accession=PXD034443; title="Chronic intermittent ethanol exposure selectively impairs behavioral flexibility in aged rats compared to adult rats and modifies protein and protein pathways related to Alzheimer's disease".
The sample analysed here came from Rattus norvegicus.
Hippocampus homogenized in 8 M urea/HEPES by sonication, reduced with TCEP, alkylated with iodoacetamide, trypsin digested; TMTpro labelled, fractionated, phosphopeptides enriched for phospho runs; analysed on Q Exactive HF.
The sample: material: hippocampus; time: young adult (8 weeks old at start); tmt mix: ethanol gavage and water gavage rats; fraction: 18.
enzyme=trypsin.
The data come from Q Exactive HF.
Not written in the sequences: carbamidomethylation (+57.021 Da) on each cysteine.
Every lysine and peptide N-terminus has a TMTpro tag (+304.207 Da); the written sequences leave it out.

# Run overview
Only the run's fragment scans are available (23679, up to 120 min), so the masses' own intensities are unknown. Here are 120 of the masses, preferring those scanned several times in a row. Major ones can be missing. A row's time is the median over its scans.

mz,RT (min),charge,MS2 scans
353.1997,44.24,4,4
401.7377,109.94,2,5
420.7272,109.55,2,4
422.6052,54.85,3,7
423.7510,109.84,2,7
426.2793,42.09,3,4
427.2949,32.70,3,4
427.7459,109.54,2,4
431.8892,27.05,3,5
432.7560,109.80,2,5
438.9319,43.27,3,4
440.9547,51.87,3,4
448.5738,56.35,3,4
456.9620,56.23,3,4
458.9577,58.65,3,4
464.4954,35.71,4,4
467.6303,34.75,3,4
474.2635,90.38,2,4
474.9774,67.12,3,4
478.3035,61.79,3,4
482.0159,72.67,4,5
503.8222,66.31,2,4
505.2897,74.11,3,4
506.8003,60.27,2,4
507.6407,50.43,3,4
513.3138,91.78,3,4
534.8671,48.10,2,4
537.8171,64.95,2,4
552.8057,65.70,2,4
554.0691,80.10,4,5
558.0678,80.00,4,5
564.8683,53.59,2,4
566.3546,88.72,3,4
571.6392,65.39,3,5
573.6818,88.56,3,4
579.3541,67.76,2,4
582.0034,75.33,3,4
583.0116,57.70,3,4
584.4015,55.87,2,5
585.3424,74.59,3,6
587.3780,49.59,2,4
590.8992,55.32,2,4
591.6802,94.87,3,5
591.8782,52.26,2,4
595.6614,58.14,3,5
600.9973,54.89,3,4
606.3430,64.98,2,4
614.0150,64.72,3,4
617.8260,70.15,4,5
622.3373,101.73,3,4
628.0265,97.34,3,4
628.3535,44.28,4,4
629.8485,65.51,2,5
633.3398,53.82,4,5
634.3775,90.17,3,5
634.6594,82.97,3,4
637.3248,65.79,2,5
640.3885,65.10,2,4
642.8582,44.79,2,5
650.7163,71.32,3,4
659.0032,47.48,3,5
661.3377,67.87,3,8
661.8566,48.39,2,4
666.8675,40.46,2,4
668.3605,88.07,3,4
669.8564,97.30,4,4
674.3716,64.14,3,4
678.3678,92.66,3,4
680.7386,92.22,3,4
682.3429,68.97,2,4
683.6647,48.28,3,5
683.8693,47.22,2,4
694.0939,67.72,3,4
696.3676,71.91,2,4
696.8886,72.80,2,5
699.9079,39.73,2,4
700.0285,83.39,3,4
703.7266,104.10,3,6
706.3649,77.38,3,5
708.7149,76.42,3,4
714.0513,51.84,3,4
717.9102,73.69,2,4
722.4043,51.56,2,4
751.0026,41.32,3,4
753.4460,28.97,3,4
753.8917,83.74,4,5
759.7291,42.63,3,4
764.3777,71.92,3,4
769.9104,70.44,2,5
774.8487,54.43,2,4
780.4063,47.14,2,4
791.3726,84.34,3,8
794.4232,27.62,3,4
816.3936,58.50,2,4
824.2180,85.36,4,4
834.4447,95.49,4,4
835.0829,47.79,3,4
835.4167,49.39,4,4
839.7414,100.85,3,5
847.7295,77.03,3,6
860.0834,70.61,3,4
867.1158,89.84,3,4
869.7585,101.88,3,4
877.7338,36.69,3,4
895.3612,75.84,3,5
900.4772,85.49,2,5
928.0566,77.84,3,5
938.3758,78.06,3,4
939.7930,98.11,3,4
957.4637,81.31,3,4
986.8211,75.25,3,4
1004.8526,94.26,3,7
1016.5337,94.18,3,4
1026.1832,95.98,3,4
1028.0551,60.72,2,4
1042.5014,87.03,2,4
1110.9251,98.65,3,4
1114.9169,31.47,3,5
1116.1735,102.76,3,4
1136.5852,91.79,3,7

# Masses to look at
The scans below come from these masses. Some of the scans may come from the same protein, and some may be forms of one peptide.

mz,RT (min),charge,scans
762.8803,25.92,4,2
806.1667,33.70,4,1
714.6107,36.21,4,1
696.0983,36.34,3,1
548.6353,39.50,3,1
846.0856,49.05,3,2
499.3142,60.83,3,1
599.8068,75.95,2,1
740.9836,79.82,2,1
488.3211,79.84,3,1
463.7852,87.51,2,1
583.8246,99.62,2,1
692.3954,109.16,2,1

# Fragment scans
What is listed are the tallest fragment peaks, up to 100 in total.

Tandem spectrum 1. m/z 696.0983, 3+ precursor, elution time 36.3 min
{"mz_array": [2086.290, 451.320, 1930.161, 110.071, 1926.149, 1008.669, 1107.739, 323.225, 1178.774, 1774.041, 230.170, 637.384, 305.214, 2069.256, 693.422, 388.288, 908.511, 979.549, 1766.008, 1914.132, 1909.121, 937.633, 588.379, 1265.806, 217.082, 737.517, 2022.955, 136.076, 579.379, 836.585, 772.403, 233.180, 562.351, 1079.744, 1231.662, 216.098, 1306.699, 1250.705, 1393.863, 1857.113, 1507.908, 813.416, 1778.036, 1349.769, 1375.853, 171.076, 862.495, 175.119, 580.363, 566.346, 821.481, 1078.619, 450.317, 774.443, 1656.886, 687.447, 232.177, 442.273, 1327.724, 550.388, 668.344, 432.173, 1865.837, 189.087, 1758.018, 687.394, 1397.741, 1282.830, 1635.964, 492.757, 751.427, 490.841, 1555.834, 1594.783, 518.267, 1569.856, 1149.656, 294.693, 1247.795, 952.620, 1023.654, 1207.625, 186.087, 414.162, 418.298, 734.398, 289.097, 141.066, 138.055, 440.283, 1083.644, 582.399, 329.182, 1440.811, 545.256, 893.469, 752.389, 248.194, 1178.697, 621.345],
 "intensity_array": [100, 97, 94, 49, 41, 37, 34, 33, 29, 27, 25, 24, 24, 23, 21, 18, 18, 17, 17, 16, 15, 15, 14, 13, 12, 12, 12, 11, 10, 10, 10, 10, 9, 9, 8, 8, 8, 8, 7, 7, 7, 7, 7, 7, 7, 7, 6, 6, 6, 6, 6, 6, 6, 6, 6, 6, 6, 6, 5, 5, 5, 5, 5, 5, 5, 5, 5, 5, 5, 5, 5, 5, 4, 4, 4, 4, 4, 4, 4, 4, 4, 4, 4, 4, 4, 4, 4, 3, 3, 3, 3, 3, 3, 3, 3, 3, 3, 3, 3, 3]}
Best match: KVTAVASQNQK
Confidence in the match: very strong
Alternative assignments: none
Fragment annotation: 451.320 y1; 579.379 y2; 693.422 y3; 821.481 y4; 908.511 y5; 979.549 y6; 1078.619 y7; 1149.656 y8; 1250.705 y9; 1349.769 y10; 737.517 b1; 836.585 b2; 937.633 b3; 1008.669 b4; 1107.739 b5; 1178.774 b6; 1265.806 b7; 1393.863 b8; 1507.908 b9; 1635.964 b10; 562.351 y2-NH3; 1247.795 b7-H2O; 1375.853 b8-H2O; 1079.744 a5; 2086.290 prec; 329.182 internal AVAS; 305.214 intact tag

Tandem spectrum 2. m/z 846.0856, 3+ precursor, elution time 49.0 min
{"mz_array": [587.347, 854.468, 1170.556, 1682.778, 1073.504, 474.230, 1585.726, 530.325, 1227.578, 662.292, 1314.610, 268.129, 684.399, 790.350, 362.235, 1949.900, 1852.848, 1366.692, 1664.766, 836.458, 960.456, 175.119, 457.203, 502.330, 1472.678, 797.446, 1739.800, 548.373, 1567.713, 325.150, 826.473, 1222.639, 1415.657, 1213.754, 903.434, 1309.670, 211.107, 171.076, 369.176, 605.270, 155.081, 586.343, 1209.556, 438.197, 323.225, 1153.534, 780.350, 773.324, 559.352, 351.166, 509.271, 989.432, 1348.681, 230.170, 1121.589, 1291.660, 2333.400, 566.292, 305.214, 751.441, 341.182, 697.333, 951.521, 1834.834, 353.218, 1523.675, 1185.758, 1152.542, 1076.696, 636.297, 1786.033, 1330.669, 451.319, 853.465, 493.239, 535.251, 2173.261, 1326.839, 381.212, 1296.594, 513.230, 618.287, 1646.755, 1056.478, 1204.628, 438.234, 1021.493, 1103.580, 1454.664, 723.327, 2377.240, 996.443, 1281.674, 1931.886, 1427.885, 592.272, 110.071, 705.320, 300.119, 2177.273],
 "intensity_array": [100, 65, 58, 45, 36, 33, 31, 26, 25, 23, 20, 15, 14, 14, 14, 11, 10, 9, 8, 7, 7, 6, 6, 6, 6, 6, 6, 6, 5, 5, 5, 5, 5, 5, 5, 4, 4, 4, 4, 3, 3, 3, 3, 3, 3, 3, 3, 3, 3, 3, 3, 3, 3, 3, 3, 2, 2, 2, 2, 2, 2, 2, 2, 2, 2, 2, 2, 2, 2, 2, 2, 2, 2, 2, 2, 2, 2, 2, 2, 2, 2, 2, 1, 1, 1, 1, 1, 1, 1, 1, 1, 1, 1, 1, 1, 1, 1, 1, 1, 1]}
Best match: GPAGPP[Oxidation]GPP[Oxidation]GTSGPP[Oxidation]GLQGMP[Oxidation]GER
Confidence in the match: moderate
Alternative assignments: none
Fragment annotation: 175.119 y1; 474.230 y4; 605.270 y5; 662.292 y6; 790.350 y7; 903.434 y8; 960.456 y9; 1073.504 y10; 1170.556 y11; 1227.578 y12; 1314.610 y13; 1415.657 y14; 1472.678 y15; 1585.726 y16; 1682.778 y17; 1739.800 y18; 1852.848 y19; 1949.900 y20; 362.235 b1; 530.325 b3; 587.347 b4; 684.399 b5; 797.446 b6; 854.468 b7; 951.521 b8; 1121.589 b10; 1222.639 b11; 1309.670 b12; 1366.692 b13; 457.203 y4-NH3; 773.324 y7-NH3; 1056.478 y10-NH3; 1152.542 y11-H2O; 1153.534 y11-NH3; 1209.556 y12-H2O; 1296.594 y13-H2O; 1454.664 y15-H2O; 1567.713 y16-H2O; 1664.766 y17-H2O; 1834.834 y19-H2O; 1931.886 y20-H2O; 836.458 b7-H2O; 1103.580 b10-H2O; 1204.628 b11-H2O; 1291.660 b12-H2O; 1348.681 b13-H2O; 502.330 a3; 559.352 a4; 826.473 a7; 1281.674 a12; 155.081 internal GP; 171.076 internal P[Oxidation]G; 211.107 internal PP[Oxidation]; 268.129 internal GPP[Oxidation]; 300.119 internal P[Oxidation]GE; 325.150 internal GPP[Oxidation]G; 369.176 internal PP[Oxidation]GT; 381.212 internal PP[Oxidation]GL; 438.197 internal P[Oxidation]GPP[Oxidation]G; 493.239 internal PAGPP[Oxidation]G; 509.271 internal PP[Oxidation]GLQ; 513.230 internal PP[Oxidation]GTSG; 535.251 internal PP[Oxidation]GPP[Oxidation]G; 566.292 internal PP[Oxidation]GLQG; 305.214 intact tag

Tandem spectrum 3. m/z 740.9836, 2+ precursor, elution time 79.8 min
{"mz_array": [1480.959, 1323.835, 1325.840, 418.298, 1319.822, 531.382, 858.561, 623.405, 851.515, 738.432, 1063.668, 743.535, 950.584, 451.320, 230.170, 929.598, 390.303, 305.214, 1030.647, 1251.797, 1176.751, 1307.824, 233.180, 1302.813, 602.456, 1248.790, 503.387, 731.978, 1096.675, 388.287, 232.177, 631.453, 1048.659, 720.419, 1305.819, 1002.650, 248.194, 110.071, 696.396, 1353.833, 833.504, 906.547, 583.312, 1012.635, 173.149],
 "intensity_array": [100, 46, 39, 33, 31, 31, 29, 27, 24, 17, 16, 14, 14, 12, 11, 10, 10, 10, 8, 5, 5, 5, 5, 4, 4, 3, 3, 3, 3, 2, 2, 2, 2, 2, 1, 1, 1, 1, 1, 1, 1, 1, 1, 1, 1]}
Best match: LLVLDATK
Confidence in the match: very strong
Alternative assignments: none
Fragment annotation: 451.320 y1; 623.405 y3; 738.432 y4; 851.515 y5; 950.584 y6; 1063.668 y7; 418.298 b1; 531.382 b2; 743.535 b4; 858.561 b5; 929.598 b6; 1030.647 b7; 720.419 y4-H2O; 833.504 y5-H2O; 1012.635 b7-H2O; 390.303 a1; 503.387 a2; 602.456 a3; 1002.650 a7; 731.978 prec-H2O++; 1480.959 prec; 305.214 intact tag

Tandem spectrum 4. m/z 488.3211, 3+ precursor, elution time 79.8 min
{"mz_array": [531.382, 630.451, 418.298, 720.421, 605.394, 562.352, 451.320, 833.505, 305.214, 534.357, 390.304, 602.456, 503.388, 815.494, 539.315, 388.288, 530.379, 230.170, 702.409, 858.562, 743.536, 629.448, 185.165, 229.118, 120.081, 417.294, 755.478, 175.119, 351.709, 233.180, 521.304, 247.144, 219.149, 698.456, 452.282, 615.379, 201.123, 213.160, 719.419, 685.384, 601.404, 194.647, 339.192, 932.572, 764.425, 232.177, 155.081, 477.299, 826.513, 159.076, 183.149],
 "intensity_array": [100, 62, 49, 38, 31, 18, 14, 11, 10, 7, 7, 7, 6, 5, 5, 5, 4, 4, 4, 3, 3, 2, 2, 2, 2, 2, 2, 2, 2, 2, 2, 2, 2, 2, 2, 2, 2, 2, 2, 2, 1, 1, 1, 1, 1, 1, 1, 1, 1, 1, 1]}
Against scan 3, this peptide measures about 18.01 Da lighter. Recurring here: that scan's b1, b2, b4, b5 and y1. Moved by the same mass: that scan's y3 to 605.394, y4 to 720.421, y5 to 833.505, y6 to 932.572.
Best match: LLVLDAT[Dehydrated]K
Confidence in the match: strong
Alternative assignments: none
Fragment annotation: 451.320 y1; 534.357 y2; 605.394 y3; 720.421 y4; 833.505 y5; 932.572 y6; 418.298 b1; 531.382 b2; 630.451 b3; 743.536 b4; 858.562 b5; 702.409 y4-H2O; 351.709 y4-H2O++; 815.494 y5-H2O; 390.304 a1; 503.388 a2; 602.456 a3; 155.081 internal AT[Dehydrated]; 185.165 internal LV-CO; 201.123 internal LD-CO; 213.160 internal LV; 229.118 internal LD; 305.214 intact tag

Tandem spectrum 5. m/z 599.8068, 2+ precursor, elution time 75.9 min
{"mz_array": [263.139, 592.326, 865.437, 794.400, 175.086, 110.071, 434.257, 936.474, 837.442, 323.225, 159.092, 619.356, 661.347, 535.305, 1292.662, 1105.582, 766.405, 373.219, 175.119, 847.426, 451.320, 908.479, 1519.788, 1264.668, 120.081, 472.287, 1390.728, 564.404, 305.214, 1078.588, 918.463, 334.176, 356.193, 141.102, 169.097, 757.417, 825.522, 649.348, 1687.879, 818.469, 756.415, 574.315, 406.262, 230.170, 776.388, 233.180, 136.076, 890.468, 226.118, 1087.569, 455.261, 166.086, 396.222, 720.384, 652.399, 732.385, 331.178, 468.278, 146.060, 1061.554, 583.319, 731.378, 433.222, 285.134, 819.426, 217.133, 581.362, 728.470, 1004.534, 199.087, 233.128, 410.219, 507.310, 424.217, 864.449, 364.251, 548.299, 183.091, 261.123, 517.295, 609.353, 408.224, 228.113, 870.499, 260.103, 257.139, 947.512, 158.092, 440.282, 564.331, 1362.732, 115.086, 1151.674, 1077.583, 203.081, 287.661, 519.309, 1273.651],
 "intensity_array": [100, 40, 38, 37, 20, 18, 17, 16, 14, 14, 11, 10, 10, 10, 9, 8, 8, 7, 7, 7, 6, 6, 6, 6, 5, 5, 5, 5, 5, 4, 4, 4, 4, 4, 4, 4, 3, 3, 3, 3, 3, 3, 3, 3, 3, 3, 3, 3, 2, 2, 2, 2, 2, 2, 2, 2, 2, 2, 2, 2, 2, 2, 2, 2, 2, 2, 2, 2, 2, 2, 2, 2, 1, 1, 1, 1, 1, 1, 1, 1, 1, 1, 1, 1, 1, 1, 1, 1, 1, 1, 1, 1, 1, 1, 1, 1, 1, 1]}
Best match: no peptide assigned

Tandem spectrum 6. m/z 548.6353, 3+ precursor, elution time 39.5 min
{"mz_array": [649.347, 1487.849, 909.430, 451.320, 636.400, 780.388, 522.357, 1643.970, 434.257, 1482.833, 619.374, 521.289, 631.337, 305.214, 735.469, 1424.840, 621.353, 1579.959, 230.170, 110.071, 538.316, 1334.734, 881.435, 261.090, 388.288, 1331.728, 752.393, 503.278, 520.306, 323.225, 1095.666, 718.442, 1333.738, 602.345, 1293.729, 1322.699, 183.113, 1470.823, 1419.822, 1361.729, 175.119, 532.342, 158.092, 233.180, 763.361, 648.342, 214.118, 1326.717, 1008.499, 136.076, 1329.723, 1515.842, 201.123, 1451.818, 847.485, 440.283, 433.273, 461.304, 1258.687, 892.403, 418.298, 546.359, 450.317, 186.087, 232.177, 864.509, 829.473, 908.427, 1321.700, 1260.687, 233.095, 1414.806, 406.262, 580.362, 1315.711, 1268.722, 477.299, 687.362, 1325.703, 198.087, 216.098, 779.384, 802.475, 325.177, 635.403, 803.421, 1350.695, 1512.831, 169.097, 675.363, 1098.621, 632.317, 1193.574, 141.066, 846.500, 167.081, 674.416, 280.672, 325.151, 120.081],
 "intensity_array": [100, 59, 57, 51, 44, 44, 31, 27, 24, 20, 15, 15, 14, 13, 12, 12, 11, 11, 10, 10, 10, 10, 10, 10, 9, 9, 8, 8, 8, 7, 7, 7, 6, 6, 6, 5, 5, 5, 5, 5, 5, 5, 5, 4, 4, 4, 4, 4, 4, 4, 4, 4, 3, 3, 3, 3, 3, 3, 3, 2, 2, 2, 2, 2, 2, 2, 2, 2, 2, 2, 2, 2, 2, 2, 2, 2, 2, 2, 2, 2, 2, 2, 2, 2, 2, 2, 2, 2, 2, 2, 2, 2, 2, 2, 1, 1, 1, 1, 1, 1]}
Best match: ESQMEVNAK
Confidence in the match: very strong
Alternative assignments: none
Fragment annotation: 451.320 y1; 522.357 y2; 636.400 y3; 735.469 y4; 864.509 y5; 434.257 b1; 521.289 b2; 649.347 b3; 780.388 b4; 909.430 b5; 1008.499 b6; 1193.574 b8; 619.374 y3-NH3; 718.442 y4-NH3; 846.500 y5-H2O; 847.485 y5-NH3; 503.278 b2-H2O; 631.337 b3-H2O; 632.317 b3-NH3; 763.361 b4-NH3; 892.403 b5-NH3; 406.262 a1; 621.353 a3; 752.393 a4; 881.435 a5; 158.092 internal NA-CO; 186.087 internal NA; 198.087 internal SQ-H2O; 214.118 internal VN; 216.098 internal SQ; 233.095 internal ME-CO; 261.090 internal ME; 305.214 intact tag

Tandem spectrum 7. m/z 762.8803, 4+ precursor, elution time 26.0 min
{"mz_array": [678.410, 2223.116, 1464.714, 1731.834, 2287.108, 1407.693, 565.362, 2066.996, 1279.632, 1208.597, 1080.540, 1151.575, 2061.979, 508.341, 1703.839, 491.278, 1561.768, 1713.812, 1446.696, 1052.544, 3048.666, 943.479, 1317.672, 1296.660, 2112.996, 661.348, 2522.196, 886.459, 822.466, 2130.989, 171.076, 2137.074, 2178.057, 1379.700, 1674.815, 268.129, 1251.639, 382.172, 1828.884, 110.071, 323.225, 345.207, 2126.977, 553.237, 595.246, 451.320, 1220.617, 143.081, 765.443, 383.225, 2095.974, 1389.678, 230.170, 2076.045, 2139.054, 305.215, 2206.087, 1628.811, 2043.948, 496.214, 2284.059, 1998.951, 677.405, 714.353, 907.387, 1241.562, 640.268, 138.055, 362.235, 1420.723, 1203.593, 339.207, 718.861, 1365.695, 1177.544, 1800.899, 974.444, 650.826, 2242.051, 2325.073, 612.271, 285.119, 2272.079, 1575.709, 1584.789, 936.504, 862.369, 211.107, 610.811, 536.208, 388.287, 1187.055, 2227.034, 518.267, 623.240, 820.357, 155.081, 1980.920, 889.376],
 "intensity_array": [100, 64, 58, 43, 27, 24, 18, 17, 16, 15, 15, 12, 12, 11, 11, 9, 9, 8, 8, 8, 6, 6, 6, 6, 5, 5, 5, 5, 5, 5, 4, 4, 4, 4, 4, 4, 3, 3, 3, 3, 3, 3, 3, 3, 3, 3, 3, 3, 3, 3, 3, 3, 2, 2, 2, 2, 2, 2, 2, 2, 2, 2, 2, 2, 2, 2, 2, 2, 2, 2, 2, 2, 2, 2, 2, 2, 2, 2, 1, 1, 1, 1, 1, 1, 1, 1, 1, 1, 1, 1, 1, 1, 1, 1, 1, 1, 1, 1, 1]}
Best match: GEP[Oxidation]GPQGHAGAQGPP[Oxidation]GPP[Oxidation]GNNGSP[Oxidation]GGK
Confidence in the match: moderate
Alternative assignments: none
Fragment annotation: 451.320 y1; 508.341 y2; 565.362 y3; 678.410 y4; 765.443 y5; 383.225 y5++; 822.466 y6; 936.504 y7; 1220.617 y10; 610.811 y10++; 1317.672 y11; 1584.789 y14; 362.235 b1; 491.278 b2; 661.348 b4; 886.459 b6; 943.479 b7; 1080.540 b8; 1151.575 b9; 1208.597 b10; 1279.632 b11; 1407.693 b12; 1464.714 b13; 1561.768 b14; 1674.815 b15; 1731.834 b16; 1828.884 b17; 1998.951 b19; 2112.996 b20; 2227.034 b21; 2284.059 b22; 1203.593 y10-NH3; 650.826 y11-NH3++; 1389.678 b12-H2O; 1446.696 b13-H2O; 1713.812 b16-H2O; 2095.974 b20-NH3; 1177.544 b23-NH3++; 1052.544 a8; 1251.639 a11; 1379.700 a12; 1703.839 a16; 1800.899 a17; 143.081 internal P[Oxidation]G-CO; 155.081 internal GP; 171.076 internal P[Oxidation]G; 211.107 internal PP[Oxidation]; 268.129 internal P[Oxidation]GP; 285.119 internal P[Oxidation]GN; 382.172 internal PP[Oxidation]GN; 496.214 internal PP[Oxidation]GNN; 553.237 internal PP[Oxidation]GNNG; 110.071 imm(H); 305.215 intact tag

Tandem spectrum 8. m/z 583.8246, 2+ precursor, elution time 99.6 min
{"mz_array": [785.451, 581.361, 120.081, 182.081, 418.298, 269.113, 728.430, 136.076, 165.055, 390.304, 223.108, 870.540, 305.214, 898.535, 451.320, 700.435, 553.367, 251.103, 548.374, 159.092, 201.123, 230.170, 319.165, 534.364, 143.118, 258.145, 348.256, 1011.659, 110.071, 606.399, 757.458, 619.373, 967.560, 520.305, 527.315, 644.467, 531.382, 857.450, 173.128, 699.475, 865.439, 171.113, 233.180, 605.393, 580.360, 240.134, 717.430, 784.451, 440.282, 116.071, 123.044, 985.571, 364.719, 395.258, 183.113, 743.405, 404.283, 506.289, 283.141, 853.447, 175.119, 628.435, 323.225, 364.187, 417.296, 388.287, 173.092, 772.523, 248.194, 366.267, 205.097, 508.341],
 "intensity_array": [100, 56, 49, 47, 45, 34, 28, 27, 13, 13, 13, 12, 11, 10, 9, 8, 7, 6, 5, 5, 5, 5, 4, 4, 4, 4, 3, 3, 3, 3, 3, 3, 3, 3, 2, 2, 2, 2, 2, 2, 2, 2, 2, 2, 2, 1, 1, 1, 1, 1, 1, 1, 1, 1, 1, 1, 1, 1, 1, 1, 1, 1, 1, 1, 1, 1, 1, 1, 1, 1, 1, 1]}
Best match: LYFGLSY
Confidence in the match: very strong
Alternative assignments: none
Fragment annotation: 182.081 y1; 269.113 y2; 418.298 b1; 581.361 b2; 728.430 b3; 785.451 b4; 898.535 b5; 985.571 b6; 251.103 y2-H2O; 364.187 y3-H2O; 967.560 b6-H2O; 390.304 a1; 553.367 a2; 700.435 a3; 757.458 a4; 870.540 a5; 143.118 internal GL-CO; 171.113 internal GL; 173.128 internal LS-CO; 183.113 internal LS-H2O; 201.123 internal LS; 205.097 internal FG; 240.134 internal GLS-H2O; 258.145 internal GLS; 120.081 imm(F); 136.076 imm(Y); 305.214 intact tag

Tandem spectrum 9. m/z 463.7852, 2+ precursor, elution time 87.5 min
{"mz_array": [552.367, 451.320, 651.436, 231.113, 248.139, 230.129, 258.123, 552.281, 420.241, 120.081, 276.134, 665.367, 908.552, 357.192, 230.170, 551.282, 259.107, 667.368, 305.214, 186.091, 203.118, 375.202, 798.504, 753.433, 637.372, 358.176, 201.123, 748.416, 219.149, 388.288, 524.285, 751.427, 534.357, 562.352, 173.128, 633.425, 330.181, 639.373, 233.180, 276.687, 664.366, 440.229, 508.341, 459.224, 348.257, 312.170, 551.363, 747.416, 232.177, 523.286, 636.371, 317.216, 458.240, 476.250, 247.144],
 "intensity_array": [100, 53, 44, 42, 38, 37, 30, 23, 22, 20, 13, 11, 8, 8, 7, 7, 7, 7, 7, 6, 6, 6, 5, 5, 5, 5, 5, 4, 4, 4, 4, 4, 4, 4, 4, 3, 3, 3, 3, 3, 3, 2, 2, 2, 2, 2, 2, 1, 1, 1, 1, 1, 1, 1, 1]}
Best match: none found

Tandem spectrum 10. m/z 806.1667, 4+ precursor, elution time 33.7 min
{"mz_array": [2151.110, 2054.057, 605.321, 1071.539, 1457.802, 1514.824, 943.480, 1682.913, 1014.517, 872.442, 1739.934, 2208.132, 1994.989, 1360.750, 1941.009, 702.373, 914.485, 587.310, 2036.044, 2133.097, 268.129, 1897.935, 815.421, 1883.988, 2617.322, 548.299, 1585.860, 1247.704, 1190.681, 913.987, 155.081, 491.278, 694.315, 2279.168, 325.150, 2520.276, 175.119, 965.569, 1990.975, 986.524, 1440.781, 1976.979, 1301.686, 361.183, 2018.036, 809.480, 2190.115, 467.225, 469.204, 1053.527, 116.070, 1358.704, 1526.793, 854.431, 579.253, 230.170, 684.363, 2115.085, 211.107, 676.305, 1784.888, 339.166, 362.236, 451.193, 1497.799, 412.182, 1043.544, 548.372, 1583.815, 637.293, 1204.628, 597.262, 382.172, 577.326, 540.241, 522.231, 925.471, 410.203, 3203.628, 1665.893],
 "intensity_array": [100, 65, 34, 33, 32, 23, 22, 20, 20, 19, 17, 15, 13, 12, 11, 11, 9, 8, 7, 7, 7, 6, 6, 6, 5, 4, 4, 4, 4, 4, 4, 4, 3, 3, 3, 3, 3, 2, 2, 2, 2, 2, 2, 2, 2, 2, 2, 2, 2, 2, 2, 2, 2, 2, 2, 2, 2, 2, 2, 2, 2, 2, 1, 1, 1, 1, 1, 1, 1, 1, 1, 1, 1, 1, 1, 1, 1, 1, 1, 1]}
Best match: GEGGPP[Oxidation]GAAGPP[Oxidation]GGSGPAGPP[Oxidation]GP[Oxidation]QGVKGER
Confidence in the match: moderate
Alternative assignments: none
Fragment annotation: 175.119 y1; 361.183 y3; 1190.681 y8; 1247.704 y9; 1360.750 y10; 1457.802 y11; 1514.824 y12; 1585.860 y13; 1682.913 y14; 1739.934 y15; 913.987 y16++; 1883.988 y17; 1941.009 y18; 2054.057 y19; 2151.110 y20; 2208.132 y21; 2279.168 y22; 2520.276 y25; 2617.322 y26; 362.236 b1; 491.278 b2; 548.299 b3; 605.321 b4; 702.373 b5; 815.421 b6; 872.442 b7; 943.480 b8; 1014.517 b9; 1071.539 b10; 1440.781 y11-NH3; 1497.799 y12-NH3; 1665.893 y14-NH3; 2036.044 y19-H2O; 2133.097 y20-H2O; 2190.115 y21-H2O; 587.310 b4-H2O; 684.363 b5-H2O; 854.431 b7-H2O; 925.471 b8-H2O; 1053.527 b10-H2O; 577.326 a4; 986.524 a9; 1043.544 a10; 155.081 internal GP; 211.107 internal PP[Oxidation]; 268.129 internal GPP[Oxidation]; 325.150 internal GGPP[Oxidation]; 339.166 internal PP[Oxidation]GA; 410.203 internal PP[Oxidation]GAA; 412.182 internal P[Oxidation]GP[Oxidation]Q; 467.225 internal PP[Oxidation]GAAG; 469.204 internal P[Oxidation]GP[Oxidation]QG

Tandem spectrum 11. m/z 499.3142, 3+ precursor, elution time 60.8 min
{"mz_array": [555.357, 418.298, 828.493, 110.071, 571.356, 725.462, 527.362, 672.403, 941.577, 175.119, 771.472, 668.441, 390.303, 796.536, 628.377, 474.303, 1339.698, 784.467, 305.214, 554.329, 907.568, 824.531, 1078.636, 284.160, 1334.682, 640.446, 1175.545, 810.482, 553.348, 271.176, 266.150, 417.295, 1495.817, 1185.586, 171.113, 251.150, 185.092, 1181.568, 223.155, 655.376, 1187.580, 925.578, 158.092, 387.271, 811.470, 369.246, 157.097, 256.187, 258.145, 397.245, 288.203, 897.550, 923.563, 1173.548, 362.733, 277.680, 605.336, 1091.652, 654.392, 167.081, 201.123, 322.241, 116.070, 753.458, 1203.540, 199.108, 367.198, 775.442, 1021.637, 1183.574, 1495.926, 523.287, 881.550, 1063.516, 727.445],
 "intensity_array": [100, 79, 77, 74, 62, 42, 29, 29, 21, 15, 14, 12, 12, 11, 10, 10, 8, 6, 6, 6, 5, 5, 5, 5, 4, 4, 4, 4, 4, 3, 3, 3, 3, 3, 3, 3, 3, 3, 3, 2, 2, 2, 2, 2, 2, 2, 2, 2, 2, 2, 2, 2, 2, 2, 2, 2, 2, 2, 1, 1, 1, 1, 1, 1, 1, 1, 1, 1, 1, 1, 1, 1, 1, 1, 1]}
Best match: LHLGVTPSVLR
Confidence in the match: very strong
Alternative assignments: none
Fragment annotation: 175.119 y1; 288.203 y2; 387.271 y3; 474.303 y4; 571.356 y5; 672.403 y6; 771.472 y7; 828.493 y8; 941.577 y9; 1078.636 y10; 418.298 b1; 555.357 b2; 668.441 b3; 725.462 b4; 824.531 b5; 925.578 b6; 158.092 y1-NH3; 271.176 y2-NH3; 553.348 y5-H2O; 554.329 y5-NH3; 654.392 y6-H2O; 655.376 y6-NH3; 753.458 y7-H2O; 810.482 y8-H2O; 811.470 y8-NH3; 923.563 y9-H2O; 907.568 b6-H2O; 1091.652 b8-H2O; 390.303 a1; 527.362 a2; 640.446 a3; 796.536 a5; 1495.926 prec; 157.097 internal GV; 167.081 internal PS-H2O; 171.113 internal LG; 185.092 internal PS; 199.108 internal TP; 201.123 internal VT; 223.155 internal HL-CO; 251.150 internal HL; 258.145 internal GVT; 266.150 internal PSV-H2O; 284.160 internal PSV; 397.245 internal PSVL; 110.071 imm(H); 305.214 intact tag

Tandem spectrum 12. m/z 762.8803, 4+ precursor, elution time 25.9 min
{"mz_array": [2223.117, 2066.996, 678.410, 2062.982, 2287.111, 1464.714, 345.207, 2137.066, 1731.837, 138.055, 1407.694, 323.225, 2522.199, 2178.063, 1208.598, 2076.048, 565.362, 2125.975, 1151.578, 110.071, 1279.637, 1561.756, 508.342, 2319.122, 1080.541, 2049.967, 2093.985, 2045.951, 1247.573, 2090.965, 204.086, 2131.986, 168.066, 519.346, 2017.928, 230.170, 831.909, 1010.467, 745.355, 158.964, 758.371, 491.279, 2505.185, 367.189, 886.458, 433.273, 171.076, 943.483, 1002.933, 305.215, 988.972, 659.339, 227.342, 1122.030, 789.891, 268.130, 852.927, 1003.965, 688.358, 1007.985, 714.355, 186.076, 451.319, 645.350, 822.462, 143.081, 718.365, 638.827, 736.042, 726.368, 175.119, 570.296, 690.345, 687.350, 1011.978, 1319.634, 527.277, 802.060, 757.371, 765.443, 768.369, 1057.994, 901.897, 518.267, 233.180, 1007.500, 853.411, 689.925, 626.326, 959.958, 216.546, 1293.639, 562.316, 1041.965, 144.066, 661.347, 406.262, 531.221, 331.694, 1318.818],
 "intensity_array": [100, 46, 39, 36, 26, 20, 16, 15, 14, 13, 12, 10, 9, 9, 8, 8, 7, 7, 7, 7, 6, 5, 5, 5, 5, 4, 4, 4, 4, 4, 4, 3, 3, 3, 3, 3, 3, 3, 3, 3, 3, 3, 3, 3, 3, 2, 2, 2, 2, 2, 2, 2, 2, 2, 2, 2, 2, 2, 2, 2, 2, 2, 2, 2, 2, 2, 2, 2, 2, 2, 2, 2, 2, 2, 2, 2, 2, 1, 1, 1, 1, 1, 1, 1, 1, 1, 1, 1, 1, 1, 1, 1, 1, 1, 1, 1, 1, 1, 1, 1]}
Best match: GEP[Oxidation]GPQGHAGAQGPP[Oxidation]GPP[Oxidation]GNNGSP[Oxidation]GGK
Confidence in the match: moderate
Alternative assignments: none
Fragment annotation: 451.319 y1; 508.342 y2; 565.362 y3; 678.410 y4; 765.443 y5; 822.462 y6; 659.339 y11++; 853.411 y25+++; 491.279 b2; 661.347 b4; 886.458 b6; 943.483 b7; 1080.541 b8; 1151.578 b9; 1208.598 b10; 1279.637 b11; 1407.694 b12; 1464.714 b13; 1561.756 b14; 1731.837 b16; 758.371 prec-H2O++++; 268.130 internal P[Oxidation]GP; 110.071 imm(H); 305.215 intact tag

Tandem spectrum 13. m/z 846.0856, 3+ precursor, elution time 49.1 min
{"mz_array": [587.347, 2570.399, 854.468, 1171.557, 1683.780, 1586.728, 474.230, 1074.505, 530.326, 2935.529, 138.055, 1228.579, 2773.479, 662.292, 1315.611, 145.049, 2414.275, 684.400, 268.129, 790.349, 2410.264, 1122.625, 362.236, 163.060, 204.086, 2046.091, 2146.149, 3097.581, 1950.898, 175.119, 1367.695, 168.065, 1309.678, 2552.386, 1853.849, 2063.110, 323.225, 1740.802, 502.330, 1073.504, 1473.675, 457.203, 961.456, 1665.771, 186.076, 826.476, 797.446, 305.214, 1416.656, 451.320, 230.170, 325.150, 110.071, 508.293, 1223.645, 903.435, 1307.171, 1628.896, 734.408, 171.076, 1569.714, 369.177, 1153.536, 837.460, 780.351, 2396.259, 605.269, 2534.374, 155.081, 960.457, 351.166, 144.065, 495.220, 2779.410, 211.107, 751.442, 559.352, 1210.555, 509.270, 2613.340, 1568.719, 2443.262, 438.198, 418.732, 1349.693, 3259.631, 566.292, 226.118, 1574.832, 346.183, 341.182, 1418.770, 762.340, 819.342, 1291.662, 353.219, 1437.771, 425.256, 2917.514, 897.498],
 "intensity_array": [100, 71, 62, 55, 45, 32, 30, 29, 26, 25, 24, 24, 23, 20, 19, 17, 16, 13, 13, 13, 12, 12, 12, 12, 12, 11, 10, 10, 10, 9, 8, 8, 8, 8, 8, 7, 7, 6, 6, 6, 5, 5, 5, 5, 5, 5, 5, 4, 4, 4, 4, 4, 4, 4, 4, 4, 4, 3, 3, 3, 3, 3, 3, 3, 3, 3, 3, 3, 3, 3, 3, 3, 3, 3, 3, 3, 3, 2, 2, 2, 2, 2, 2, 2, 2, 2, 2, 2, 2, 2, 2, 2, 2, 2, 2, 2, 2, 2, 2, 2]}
Best match: GPAGPP[Oxidation]GPP[Oxidation]GTSGPP[Oxidation]GLQGMP[Oxidation]GER
Confidence in the match: moderate
Alternative assignments: GPAGPP[Oxidation]GP[Oxidation]PGTSGPP[Oxidation]GLQGMP[Oxidation]GER (very weak)
The site of the modification is ambiguous.
Fragment annotation (top candidate): 175.119 y1; 474.230 y4; 605.269 y5; 662.292 y6; 790.349 y7; 903.435 y8; 960.457 y9; 1073.504 y10; 362.236 b1; 530.326 b3; 587.347 b4; 684.400 b5; 797.446 b6; 854.468 b7; 1309.678 b12; 457.203 y4-NH3; 1153.536 y11-NH3; 1210.555 y12-NH3; 1291.662 b12-H2O; 502.330 a3; 559.352 a4; 826.476 a7; 226.118 internal PAG; 268.129 internal GPP[Oxidation]; 325.150 internal GPP[Oxidation]G; 369.177 internal PP[Oxidation]GT; 438.198 internal P[Oxidation]GPP[Oxidation]G; 509.270 internal PP[Oxidation]GLQ; 566.292 internal PP[Oxidation]GLQG; 305.214 intact tag

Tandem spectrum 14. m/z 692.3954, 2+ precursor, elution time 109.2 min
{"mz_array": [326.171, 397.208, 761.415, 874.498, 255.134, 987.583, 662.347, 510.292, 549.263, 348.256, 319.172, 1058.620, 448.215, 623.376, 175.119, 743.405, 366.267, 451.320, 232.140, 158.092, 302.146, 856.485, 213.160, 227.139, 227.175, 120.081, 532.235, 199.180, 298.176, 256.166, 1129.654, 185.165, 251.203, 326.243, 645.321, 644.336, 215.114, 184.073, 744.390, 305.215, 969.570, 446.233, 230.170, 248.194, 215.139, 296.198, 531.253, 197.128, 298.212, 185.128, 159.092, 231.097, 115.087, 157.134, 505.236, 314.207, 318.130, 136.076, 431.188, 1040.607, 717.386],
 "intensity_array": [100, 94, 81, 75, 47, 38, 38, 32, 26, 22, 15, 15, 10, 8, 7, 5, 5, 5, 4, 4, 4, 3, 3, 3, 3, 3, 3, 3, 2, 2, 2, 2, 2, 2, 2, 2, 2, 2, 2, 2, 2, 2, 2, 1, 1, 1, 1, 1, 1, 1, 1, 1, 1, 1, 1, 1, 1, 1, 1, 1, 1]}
Best match: no reliable match

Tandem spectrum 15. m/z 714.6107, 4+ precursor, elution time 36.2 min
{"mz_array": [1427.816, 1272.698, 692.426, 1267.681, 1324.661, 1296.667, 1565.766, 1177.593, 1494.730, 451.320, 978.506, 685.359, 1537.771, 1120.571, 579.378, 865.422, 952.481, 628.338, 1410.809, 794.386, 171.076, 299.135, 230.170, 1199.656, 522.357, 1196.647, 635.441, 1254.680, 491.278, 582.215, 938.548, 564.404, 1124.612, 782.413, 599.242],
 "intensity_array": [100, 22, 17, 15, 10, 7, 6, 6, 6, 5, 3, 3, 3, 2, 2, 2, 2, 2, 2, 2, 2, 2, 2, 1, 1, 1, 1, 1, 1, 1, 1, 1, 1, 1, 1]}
Best match: GEHGPP[Oxidation]GPAGFP[Oxidation]GAP[Oxidation]GQNGEP[Oxidation]GAK
Confidence in the match: moderate
Alternative assignments: none
Fragment annotation: 451.320 y1; 522.357 y2; 579.378 y3; 692.426 y4; 491.278 b2; 628.338 b3; 685.359 b4; 782.413 b5; 952.481 b7; 1120.571 b9; 1177.593 b10; 1324.661 b11; 1494.730 b13; 1565.766 b14; 1296.667 a11; 1537.771 a14; 299.135 internal P[Oxidation]GQ; 599.242 internal P[Oxidation]GQNGE

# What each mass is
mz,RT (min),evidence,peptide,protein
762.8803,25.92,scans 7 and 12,GEP[Oxidation]GPQGHAGAQGPP[Oxidation]GPP[Oxidation]GNNGSP[Oxidation]GGK (uncertain),"Col3a1, if the peptide is right"
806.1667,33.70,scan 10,GEGGPP[Oxidation]GAAGPP[Oxidation]GGSGPAGPP[Oxidation]GP[Oxidation]QGVKGER (uncertain),"Col3a1, if the peptide is right"
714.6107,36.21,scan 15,GEHGPP[Oxidation]GPAGFP[Oxidation]GAP[Oxidation]GQNGEP[Oxidation]GAK (uncertain),"Col3a1, if the peptide is right"
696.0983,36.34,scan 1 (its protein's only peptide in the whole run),KVTAVASQNQK,Tmem214 (rests on one peptide)
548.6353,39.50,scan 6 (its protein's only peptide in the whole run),ESQMEVNAK,Lzts1 (rests on one peptide)
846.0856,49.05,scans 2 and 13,GPAGPP[Oxidation]GPP[Oxidation]GTSGPP[Oxidation]GLQGMP[Oxidation]GER (uncertain),"Col3a1, if the peptide is right"
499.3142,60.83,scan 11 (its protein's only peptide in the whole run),LHLGVTPSVLR,Tpp1 (rests on one peptide)
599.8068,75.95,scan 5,unlabelled,-
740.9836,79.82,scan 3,LLVLDATK,Pdpk1
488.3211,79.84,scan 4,LLVLDAT[Dehydrated]K,Pdpk1
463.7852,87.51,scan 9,unlabelled,-
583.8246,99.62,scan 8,LYFGLSY,Pdpk1
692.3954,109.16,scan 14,unlabelled,-

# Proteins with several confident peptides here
- Scans 3, 4 and 8: 2 peptides of 3-phosphoinositide-dependent protein kinase 1 (Pdpk1, O55173). These scans cover residues 158-164 and 319-326 of its 559 residues.